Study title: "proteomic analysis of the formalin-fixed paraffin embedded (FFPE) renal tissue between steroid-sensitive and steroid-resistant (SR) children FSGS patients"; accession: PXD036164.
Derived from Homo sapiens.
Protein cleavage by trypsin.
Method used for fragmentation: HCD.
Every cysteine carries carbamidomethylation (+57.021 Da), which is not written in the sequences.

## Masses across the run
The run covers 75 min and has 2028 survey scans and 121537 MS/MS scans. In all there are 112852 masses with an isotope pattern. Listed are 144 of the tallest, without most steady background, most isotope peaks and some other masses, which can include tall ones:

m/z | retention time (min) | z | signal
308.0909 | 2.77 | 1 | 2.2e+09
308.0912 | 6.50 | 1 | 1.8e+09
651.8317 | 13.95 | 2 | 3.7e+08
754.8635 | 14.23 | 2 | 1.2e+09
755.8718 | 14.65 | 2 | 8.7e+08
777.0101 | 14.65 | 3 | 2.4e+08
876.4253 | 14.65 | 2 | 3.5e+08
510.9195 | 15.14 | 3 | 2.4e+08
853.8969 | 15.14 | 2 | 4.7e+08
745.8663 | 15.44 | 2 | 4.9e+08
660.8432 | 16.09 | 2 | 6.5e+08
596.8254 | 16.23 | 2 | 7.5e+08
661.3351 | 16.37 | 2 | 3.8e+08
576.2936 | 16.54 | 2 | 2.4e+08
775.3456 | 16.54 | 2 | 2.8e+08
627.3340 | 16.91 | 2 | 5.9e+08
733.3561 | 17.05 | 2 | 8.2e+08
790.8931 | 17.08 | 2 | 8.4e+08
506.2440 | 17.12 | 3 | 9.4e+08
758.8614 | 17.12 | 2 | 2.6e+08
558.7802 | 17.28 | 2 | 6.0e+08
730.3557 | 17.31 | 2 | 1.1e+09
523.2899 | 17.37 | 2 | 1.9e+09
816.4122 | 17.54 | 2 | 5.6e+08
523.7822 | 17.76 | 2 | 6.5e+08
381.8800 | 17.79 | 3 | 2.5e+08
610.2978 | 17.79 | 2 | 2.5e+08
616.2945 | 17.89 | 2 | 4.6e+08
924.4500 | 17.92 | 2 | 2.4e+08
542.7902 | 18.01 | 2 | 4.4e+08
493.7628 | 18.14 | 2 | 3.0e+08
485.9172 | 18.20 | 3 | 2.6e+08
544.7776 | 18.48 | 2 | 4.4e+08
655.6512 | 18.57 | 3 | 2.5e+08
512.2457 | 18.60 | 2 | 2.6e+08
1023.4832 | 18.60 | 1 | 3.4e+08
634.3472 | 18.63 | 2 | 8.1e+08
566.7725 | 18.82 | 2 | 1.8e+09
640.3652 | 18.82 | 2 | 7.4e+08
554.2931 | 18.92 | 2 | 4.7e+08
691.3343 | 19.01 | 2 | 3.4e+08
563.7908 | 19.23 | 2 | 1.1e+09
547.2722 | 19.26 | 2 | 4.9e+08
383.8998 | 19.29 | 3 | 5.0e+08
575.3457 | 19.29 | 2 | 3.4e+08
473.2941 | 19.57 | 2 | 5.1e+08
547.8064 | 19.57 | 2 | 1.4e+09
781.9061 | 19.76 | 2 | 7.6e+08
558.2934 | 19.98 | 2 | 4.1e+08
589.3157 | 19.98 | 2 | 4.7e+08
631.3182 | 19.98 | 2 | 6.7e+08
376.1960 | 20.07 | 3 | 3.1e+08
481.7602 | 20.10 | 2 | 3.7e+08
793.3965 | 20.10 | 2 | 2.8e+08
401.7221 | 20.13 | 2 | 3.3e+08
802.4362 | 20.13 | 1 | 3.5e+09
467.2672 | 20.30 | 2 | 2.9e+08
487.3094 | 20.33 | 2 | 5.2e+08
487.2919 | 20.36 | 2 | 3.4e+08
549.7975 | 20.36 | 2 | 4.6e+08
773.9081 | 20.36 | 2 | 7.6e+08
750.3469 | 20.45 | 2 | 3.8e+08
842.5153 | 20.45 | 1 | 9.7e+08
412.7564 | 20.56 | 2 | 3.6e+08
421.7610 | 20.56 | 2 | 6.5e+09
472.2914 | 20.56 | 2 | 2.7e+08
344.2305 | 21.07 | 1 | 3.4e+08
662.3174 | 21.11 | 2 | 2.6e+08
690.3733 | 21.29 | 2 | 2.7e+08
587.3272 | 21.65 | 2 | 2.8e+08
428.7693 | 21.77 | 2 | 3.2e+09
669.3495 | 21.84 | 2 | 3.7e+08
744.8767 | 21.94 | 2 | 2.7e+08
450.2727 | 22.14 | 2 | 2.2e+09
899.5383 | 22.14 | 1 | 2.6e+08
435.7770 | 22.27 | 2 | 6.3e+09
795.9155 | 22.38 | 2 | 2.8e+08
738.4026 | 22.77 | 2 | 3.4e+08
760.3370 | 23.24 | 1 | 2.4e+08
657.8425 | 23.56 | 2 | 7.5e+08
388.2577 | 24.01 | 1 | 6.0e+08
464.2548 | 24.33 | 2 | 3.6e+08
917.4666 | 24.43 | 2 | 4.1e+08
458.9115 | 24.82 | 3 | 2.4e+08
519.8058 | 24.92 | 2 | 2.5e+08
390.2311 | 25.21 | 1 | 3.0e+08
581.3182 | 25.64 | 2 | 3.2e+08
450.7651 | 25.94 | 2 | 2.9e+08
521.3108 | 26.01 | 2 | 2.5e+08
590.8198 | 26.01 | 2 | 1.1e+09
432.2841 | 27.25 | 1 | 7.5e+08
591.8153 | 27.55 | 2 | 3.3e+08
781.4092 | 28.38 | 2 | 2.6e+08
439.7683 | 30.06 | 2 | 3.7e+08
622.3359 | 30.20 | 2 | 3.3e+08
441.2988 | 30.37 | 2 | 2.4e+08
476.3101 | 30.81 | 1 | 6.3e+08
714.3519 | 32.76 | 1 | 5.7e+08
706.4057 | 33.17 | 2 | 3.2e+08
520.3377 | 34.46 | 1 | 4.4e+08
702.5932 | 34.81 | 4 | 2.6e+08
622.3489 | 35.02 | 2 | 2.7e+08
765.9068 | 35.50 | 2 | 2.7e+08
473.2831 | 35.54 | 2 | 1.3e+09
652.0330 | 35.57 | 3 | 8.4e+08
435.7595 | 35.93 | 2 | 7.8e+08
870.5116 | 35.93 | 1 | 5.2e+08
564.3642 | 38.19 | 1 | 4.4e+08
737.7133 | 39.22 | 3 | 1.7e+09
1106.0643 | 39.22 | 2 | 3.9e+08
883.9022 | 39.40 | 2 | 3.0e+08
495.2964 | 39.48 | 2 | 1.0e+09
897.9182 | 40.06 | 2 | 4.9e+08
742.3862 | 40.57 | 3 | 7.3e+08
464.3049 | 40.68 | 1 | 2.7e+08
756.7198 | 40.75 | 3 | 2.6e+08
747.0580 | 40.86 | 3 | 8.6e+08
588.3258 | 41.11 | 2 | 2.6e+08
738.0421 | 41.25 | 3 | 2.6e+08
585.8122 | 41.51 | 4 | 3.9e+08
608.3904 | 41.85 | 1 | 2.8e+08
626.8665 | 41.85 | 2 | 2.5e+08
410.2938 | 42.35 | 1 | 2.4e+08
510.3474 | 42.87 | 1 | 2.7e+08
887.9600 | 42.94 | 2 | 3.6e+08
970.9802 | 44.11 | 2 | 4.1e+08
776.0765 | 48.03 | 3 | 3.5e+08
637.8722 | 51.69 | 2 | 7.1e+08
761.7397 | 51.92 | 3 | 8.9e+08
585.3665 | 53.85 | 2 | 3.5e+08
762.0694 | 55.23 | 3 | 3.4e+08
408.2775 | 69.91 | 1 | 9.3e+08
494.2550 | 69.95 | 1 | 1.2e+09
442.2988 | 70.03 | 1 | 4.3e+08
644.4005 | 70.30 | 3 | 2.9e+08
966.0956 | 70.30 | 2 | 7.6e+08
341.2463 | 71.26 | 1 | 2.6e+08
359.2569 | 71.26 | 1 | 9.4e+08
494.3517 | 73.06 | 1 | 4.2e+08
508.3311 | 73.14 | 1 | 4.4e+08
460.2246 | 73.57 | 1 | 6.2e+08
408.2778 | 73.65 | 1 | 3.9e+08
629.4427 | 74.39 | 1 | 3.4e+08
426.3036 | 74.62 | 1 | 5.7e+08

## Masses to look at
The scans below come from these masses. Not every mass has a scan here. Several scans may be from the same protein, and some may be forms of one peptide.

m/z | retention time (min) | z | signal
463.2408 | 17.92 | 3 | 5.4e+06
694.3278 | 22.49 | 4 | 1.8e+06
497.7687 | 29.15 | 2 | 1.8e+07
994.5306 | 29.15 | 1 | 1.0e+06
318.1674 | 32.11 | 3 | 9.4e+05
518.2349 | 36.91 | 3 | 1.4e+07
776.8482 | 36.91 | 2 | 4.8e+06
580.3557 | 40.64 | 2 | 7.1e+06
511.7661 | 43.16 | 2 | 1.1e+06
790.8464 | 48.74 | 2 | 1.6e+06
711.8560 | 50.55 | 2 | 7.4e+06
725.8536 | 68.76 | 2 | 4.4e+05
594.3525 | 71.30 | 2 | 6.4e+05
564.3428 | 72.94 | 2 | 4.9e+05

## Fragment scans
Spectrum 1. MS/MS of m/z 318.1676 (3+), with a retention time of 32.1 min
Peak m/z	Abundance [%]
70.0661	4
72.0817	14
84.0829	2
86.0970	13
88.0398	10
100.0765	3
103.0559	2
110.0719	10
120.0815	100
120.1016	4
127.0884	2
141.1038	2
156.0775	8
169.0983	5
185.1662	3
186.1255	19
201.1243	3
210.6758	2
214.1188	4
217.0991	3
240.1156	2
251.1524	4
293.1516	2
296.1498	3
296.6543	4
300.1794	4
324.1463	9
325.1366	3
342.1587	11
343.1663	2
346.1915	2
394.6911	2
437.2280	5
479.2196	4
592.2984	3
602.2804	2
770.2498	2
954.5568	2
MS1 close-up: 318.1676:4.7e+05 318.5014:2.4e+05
Sequences that fit:
  FNVLHWH (98%)
Source protein: Beta-hexosaminidase subunit beta (HEXB, P07686)
Assigned peaks: immonium V 72.0817, immonium L/I 86.0970, immonium H 110.0719, immonium F 120.0815, y1 156.0775, int(NV-CO) 186.1255, int(NV) 214.1188, y3^2 240.1156, int(LH) 251.1524, y4^2 296.6543, y2-H2O 324.1463, y2 342.1587, y5^2 346.1915, y6-NH3^2 394.6911, y3 479.2196, y4 592.2984

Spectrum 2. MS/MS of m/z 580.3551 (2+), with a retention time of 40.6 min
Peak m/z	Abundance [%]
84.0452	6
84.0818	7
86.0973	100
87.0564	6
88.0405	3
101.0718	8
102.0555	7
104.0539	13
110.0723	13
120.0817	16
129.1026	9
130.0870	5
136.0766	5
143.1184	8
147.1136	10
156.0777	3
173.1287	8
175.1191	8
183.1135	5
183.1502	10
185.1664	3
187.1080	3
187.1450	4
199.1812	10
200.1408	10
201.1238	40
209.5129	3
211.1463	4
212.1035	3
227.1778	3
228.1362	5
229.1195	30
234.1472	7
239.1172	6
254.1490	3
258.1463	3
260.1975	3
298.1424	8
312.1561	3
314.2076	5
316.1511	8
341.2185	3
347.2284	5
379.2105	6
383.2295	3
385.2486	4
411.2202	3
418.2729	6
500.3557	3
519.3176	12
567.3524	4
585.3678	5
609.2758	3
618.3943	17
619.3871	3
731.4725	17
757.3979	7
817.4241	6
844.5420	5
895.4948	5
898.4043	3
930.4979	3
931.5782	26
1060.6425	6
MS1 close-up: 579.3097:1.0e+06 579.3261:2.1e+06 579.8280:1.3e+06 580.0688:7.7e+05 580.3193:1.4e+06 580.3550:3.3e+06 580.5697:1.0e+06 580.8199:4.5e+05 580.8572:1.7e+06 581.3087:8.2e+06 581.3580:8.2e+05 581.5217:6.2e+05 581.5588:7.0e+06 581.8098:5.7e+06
Sequences that fit:
  VESLLVTAISK (99%)
Source protein: ATP-dependent RNA helicase DHX15 (DHX15, O43143)
Assigned peaks: immonium E-H2O 84.0452, immonium K-NH3 84.0818, immonium L/I 86.0973, immonium E 102.0555, y1-H2O 129.1026, y1-NH3 130.0870, y1 147.1136, int(LL-CO) 199.1812, a2 201.1238, int(LL) 227.1778, b2 229.1195, y2 234.1472, b3-H2O 298.1424, int(SLL) 314.2076, b3 316.1511, y3 347.2284, int(LVTA) 385.2486, b4-H2O 411.2202, y4 418.2729, y5 519.3176, y6 618.3943, y7 731.4725, y8 844.5420, y9 931.5782, y10 1060.6425

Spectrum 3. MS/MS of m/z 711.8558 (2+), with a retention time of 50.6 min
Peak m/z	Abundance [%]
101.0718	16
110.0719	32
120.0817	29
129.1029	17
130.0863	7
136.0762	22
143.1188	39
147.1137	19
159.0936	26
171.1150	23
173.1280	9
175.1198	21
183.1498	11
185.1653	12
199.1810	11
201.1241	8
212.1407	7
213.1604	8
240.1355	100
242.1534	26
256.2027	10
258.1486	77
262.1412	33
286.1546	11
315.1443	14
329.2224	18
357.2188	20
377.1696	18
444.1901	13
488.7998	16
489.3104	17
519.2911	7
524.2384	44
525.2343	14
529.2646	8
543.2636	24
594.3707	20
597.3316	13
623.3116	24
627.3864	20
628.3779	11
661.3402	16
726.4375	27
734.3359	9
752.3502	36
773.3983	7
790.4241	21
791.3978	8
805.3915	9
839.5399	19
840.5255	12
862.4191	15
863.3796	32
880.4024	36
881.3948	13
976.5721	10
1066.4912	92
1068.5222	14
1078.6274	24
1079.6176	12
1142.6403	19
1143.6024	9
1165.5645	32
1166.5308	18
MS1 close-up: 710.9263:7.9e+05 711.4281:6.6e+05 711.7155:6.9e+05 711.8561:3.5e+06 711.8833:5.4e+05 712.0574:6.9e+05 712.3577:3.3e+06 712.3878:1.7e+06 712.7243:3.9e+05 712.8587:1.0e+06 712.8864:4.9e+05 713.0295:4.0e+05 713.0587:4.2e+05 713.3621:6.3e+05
Sequences that fit:
  GSIVWQEVFDDK (99%)
Source protein: Beta-hexosaminidase subunit beta (HEXB, P07686)
Assigned peaks: immonium Q 101.0718, immonium F 120.0817, y1-H2O 129.1029, y1-NH3 130.0863, y1 147.1137, immonium W 159.0936, int(SI-CO) 173.1280, int(IV-CO) 185.1653, int(SI) 201.1241, int(IV) 213.1604, b3-H2O 240.1355, b3 258.1486, y2 262.1412, int(VW) 286.1546, a4 329.2224, b4 357.2188, y3 377.1696, int(WQE) 444.1901, y4 524.2384, y8-NH3^2 525.2343, int(VWQE) 543.2636, y5 623.3116, y6-H2O 734.3359, y6 752.3502, y7-NH3 863.3796, y7 880.4024, y8 1066.4912, y9 1165.5645

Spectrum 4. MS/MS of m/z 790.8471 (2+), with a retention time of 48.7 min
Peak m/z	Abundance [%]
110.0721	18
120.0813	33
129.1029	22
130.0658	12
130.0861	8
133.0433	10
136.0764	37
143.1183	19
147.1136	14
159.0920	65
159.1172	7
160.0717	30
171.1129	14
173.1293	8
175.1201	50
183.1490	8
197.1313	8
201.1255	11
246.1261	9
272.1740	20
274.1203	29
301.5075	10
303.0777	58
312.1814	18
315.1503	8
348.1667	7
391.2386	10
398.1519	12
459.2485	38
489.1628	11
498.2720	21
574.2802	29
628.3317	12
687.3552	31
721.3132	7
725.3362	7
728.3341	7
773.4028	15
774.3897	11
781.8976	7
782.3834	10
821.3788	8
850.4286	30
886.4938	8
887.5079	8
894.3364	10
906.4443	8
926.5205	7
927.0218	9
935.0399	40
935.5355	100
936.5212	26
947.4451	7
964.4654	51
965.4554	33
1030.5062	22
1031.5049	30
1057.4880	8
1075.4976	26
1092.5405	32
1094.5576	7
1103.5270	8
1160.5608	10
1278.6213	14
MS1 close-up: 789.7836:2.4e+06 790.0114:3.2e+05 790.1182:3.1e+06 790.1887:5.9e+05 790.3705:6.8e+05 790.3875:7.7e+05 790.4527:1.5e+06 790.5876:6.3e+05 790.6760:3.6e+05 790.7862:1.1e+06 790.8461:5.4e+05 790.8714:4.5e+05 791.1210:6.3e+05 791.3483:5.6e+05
Sequences that fit:
  [Formyl]-NCWQNYLDFHR (90%)
Source protein: Cytochrome c oxidase subunit 6B1 (COX6B1, P14854)
Assigned peaks: immonium H 110.0721, immonium F 120.0813, immonium C(cam) 133.0433, immonium Y 136.0764, immonium W 159.0920, y1 175.1201, b2 303.0777, y2 312.1814, int(WQ) 315.1503, y3 459.2485, b3 489.1628, y4 574.2802, y5 687.3552, y6 850.4286, b6 894.3364, y7-NH3 947.4451, y7 964.4654, y8-NH3 1075.4976, y8 1092.5405, y9 1278.6213

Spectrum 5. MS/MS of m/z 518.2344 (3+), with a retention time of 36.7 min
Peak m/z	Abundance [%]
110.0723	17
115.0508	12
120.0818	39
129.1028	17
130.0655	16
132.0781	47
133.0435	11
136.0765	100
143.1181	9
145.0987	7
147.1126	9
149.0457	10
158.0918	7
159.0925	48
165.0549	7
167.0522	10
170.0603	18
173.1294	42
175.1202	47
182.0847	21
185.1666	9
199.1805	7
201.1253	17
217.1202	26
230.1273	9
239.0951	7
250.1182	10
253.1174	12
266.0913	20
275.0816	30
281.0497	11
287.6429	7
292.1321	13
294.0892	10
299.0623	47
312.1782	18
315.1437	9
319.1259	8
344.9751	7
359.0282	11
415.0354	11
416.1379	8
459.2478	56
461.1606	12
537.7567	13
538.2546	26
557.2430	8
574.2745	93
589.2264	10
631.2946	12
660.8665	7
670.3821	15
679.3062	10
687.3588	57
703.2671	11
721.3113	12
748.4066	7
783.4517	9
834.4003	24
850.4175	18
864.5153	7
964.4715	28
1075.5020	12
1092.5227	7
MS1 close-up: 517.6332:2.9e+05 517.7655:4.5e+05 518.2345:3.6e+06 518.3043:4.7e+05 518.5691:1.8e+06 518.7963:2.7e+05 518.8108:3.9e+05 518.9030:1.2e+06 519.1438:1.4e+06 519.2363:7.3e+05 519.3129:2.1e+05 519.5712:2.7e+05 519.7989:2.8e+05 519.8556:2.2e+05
Against scan 4, this peptide measures about 28.00 Da lighter. Shared peaks include scan 4's y1, y2, y3, y4, y5, y6, y7 and y8. Shifted by that mass: that scan's b2 to 275.0816, b3 to 461.1606.
Sequences that fit:
  NCWQNYLDFHR (99%)
Source protein: Cytochrome c oxidase subunit 6B1 (COX6B1, P14854)
Assigned peaks: immonium H 110.0723, immonium F 120.0818, immonium C(cam) 133.0435, immonium Y 136.0765, y1-NH3 158.0918, immonium W 159.0925, y1 175.1202, y3^2 230.1273, b2 275.0816, y4^2 287.6429, y2 312.1782, int(WQ) 315.1437, y3 459.2478, b3 461.1606, y8-H2O^2 537.7567, y8-NH3^2 538.2546, y4-NH3 557.2430, y4 574.2745, b4 589.2264, y9-NH3^2 631.2946, y5 687.3588, b5 703.2671, y6 850.4175, y7 964.4715, y8-NH3 1075.5020, y8 1092.5227

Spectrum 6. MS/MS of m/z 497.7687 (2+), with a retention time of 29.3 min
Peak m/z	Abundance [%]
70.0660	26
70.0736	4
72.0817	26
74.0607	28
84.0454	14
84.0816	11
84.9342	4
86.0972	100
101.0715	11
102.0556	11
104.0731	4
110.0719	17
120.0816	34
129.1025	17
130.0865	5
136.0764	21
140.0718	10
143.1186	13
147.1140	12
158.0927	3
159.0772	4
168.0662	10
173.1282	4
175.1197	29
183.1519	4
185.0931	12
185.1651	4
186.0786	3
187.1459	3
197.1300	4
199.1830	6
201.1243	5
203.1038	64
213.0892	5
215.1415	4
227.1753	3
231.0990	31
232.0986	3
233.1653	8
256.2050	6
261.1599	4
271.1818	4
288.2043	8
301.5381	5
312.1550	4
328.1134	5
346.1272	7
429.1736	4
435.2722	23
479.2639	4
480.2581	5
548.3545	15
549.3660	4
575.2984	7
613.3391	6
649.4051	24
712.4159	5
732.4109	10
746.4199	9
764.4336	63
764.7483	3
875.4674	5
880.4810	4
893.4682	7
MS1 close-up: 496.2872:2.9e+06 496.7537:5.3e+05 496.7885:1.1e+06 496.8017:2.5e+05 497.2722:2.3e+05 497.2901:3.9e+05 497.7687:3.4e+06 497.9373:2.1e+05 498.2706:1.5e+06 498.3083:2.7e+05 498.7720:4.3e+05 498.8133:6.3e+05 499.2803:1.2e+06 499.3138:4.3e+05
Sequences that fit:
  TEDTIFLR (99%)
Source protein: Alpha-1-acid glycoprotein 1 (ORM1, P02763) (or a close relative)
Assigned peaks: a1 74.0607, immonium E-H2O 84.0454, immonium L/I 86.0972, immonium E 102.0556, immonium F 120.0816, y1-NH3 158.0927, y1 175.1197, int(TI-CO) 187.1459, int(TI-H2O) 197.1300, a2 203.1038, b2-H2O 213.0892, int(TI) 215.1415, b2 231.0990, int(IF-CO) 233.1653, int(IF) 261.1599, y2-NH3 271.1818, y2 288.2043, b3-H2O 328.1134, b3 346.1272, y3 435.2722, y4 548.3545, y5 649.4051, y6-H2O 746.4199, y6 764.4336, y7-H2O 875.4674, y7 893.4682

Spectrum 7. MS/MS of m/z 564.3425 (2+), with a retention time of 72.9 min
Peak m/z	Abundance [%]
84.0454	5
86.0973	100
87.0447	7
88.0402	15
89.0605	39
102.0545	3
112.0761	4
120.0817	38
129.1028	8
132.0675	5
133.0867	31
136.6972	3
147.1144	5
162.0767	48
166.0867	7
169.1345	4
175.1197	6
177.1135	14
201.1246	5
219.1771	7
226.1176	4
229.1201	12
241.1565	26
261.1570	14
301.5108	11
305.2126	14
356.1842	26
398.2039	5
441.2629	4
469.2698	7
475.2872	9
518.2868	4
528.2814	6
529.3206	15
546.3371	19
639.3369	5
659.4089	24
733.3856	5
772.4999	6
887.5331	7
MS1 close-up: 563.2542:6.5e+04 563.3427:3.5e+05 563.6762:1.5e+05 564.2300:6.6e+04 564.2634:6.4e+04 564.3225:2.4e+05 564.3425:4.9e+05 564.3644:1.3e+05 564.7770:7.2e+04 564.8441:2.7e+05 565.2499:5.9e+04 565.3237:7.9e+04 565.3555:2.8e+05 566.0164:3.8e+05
Sequences that fit:
  [Formyl]-VLDIIATINK (85%)
Source protein: Beta-hexosaminidase subunit beta (HEXB, P07686)
Assigned peaks: immonium L/I 86.0973, immonium D 88.0402, y1-H2O 129.1028, y1 147.1144, b2 241.1565, y2 261.1570, b3 356.1842, b4 469.2698, y4 475.2872, y5 546.3371, y6 659.4089, y7 772.4999, y8 887.5331

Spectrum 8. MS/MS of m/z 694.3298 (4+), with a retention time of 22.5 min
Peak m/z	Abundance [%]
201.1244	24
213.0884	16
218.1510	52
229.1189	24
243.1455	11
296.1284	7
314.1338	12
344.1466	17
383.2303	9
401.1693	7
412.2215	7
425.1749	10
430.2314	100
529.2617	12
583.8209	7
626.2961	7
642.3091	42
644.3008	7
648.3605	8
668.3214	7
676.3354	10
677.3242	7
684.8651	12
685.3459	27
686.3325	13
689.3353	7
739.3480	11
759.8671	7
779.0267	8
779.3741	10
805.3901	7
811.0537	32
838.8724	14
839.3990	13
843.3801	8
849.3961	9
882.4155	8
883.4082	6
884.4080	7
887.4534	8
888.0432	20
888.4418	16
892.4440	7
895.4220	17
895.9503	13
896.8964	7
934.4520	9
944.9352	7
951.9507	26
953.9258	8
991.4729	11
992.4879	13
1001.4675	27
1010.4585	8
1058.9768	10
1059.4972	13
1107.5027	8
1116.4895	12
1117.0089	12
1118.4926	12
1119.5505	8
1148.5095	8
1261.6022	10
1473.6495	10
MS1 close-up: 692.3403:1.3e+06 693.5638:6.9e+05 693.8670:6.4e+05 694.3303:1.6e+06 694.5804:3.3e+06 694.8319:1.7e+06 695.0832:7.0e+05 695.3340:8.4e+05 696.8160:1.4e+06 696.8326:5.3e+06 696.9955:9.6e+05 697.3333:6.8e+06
Sequences that fit: not identified

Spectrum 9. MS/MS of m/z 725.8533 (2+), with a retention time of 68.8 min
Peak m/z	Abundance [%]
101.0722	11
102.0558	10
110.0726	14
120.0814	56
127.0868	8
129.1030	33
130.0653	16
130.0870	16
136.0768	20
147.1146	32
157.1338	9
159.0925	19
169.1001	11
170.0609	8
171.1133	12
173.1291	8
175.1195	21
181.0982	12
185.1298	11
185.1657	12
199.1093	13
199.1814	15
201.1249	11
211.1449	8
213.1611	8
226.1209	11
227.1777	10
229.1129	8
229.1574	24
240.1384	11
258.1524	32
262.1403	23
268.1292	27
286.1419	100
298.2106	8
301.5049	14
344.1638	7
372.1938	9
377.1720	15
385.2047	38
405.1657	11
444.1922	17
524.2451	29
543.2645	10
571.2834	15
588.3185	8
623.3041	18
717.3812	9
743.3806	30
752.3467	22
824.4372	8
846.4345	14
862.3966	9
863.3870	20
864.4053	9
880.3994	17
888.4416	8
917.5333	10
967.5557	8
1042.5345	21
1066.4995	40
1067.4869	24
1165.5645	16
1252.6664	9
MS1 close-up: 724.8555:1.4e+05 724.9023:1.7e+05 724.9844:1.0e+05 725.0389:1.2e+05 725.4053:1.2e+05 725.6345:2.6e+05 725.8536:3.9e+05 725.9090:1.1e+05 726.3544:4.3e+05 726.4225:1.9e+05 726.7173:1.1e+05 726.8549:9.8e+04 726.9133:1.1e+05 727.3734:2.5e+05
Relative to scan 3, this peptide measures about 27.99 Da heavier. Recurring here: scan 3's y2, y3, y4, y5, y6, y7, y8 and y9. Moved by the same mass: that scan's b3 to 286.1419, b4 to 385.2047.
Sequences that fit:
  [Formyl]-GSIVWQEVFDDK (90%)
Source protein: Beta-hexosaminidase subunit beta (HEXB, P07686)
Assigned peaks: immonium Q 101.0722, immonium E 102.0558, immonium F 120.0814, y1-H2O 129.1030, y1-NH3 130.0870, y1 147.1146, immonium W 159.0925, int(SI-CO) 173.1291, int(IV-CO) 185.1657, int(SI) 201.1249, int(IV) 213.1611, y2 262.1403, b3-H2O 268.1292, b3 286.1419, y3 377.1720, b4 385.2047, int(WQE) 444.1922, y4 524.2451, b5 571.2834, y5 623.3041, y6 752.3467, y7-H2O 862.3966, y7-NH3 863.3870, y7 880.3994, y8 1066.4995, y9 1165.5645

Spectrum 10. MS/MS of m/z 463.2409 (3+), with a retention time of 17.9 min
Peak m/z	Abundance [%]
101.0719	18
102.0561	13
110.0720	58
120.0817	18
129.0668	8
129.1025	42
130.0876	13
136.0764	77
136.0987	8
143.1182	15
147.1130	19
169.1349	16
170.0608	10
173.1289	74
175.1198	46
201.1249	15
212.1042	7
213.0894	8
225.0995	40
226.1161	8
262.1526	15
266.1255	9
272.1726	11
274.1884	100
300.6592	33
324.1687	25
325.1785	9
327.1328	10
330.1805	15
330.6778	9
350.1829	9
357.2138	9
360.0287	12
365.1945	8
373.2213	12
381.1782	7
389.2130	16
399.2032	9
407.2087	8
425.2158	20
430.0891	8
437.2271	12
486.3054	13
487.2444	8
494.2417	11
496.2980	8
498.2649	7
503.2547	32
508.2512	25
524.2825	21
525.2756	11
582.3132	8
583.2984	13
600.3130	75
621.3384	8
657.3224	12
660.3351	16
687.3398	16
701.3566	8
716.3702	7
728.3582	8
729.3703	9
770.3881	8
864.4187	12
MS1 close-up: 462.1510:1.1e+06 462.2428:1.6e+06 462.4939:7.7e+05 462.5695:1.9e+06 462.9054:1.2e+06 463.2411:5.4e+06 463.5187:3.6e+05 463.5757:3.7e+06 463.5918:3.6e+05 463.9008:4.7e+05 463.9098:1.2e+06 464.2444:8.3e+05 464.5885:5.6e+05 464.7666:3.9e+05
Sequences that fit:
  SLSHVYTPNDVR (99%)
Source protein: Beta-hexosaminidase subunit beta (HEXB, P07686)
Assigned peaks: immonium H 110.0720, immonium Y 136.0764, a2 173.1289, y1 175.1198, b2 201.1249, int(PN) 212.1042, int(SH) 225.0995, y2 274.1884, y5^2 300.6592, int(SHV) 324.1687, int(PND) 327.1328, y3 389.2130, b4-H2O 407.2087, b4 425.2158, y4 503.2547, b5 524.2825, y5 600.3130, b6 687.3398, y6 701.3566, b7-H2O 770.3881, y7 864.4187

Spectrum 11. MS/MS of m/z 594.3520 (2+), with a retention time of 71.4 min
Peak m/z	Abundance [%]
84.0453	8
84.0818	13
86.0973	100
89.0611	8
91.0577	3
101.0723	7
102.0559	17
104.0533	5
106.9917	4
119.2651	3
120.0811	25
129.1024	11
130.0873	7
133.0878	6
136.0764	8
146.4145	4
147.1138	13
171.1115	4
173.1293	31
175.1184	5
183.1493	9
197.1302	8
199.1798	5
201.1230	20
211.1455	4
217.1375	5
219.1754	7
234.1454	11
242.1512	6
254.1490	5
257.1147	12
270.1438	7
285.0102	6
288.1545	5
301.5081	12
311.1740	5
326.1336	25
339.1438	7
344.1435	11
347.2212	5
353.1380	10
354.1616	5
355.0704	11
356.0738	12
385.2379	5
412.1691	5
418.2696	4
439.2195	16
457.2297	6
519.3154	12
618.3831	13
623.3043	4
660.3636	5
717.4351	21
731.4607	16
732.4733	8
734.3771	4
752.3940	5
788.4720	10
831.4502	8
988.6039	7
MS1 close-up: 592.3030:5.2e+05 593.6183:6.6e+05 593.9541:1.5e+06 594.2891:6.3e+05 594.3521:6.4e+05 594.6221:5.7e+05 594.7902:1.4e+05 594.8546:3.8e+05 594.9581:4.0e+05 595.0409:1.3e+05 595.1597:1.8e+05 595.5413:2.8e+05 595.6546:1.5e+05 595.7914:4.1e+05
Compared with scan 2, the neutral mass is about 27.99 Da heavier. Shared peaks include that scan's y1, y2, y4, y5, y6 and y7. Shifted by that mass: scan 2's b2 to 257.1147, b3 to 344.1435.
Sequences that fit:
  [Formyl]-VESLLVTAISK (90%)
Source protein: ATP-dependent RNA helicase DHX15 (DHX15, O43143)
Assigned peaks: immonium E-H2O 84.0453, immonium K-NH3 84.0818, immonium L/I 86.0973, immonium E 102.0559, y1-H2O 129.1024, y1-NH3 130.0873, y1 147.1138, y2 234.1454, b2 257.1147, b3-H2O 326.1336, b3 344.1435, y4 418.2696, b4-H2O 439.2195, b4 457.2297, y5 519.3154, y6 618.3831, y7 731.4607

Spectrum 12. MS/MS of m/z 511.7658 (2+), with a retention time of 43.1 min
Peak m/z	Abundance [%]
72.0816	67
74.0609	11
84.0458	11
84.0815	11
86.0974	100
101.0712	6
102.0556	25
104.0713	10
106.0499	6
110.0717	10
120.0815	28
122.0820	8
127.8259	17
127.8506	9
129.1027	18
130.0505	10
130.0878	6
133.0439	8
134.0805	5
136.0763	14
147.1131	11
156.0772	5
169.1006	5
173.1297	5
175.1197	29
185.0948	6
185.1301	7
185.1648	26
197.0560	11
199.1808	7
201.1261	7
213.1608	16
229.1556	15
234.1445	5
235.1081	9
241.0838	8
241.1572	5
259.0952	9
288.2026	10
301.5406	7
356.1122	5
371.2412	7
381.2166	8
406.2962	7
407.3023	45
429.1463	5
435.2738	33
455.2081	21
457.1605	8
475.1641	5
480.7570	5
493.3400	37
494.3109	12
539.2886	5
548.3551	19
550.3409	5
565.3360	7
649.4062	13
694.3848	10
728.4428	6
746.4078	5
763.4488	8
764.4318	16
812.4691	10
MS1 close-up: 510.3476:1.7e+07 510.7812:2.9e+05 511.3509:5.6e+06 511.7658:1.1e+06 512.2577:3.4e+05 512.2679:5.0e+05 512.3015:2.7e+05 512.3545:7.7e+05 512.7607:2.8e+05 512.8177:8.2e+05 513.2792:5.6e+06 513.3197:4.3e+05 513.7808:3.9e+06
Relative to scan 6, the neutral mass is about 27.99 Da heavier. The peaks in common include scan 6's y1, y2, y3, y4, y5 and y6. Shifted by that mass: scan 6's b2 to 259.0952.
Sequences that fit:
  [Formyl]-TEDTIFLR (85%)
Source protein: Alpha-1-acid glycoprotein 1 (ORM1, P02763) (or a close relative)
Assigned peaks: immonium T 74.0609, immonium E-H2O 84.0458, immonium L/I 86.0974, a1 102.0556, immonium F 120.0815, b1 130.0505, y1 175.1197, b2-H2O 241.0838, b2 259.0952, y2 288.2026, b3-H2O 356.1122, y3 435.2738, b4-H2O 457.1605, b4 475.1641, y4 548.3551, y5 649.4062, y6 764.4318

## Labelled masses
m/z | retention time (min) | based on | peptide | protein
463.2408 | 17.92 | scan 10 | SLSHVYTPNDVR | HEXB
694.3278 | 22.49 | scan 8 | unassigned | -
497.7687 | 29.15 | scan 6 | TEDTIFLR | ORM1 (or a close relative)
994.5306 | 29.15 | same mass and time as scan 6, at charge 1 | TEDTIFLR | ORM1 (or a close relative)
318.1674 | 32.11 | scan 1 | FNVLHWH | HEXB
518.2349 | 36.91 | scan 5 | NCWQNYLDFHR | COX6B1
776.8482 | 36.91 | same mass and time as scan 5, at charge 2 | NCWQNYLDFHR | COX6B1
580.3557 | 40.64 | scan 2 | VESLLVTAISK | DHX15
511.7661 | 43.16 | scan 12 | [Formyl]-TEDTIFLR | ORM1 (or a close relative)
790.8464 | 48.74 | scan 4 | [Formyl]-NCWQNYLDFHR | COX6B1
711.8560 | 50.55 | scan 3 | GSIVWQEVFDDK | HEXB
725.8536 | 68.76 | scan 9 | [Formyl]-GSIVWQEVFDDK | HEXB
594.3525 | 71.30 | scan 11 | [Formyl]-VESLLVTAISK | DHX15
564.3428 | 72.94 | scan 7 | [Formyl]-VLDIIATINK | HEXB

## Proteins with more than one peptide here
- Scans 1, 3, 7, 9 and 10: 4 peptides of Beta-hexosaminidase subunit beta (HEXB, P07686). These scans cover residues 231-237, 261-272 and 391-412 of its 556 residues.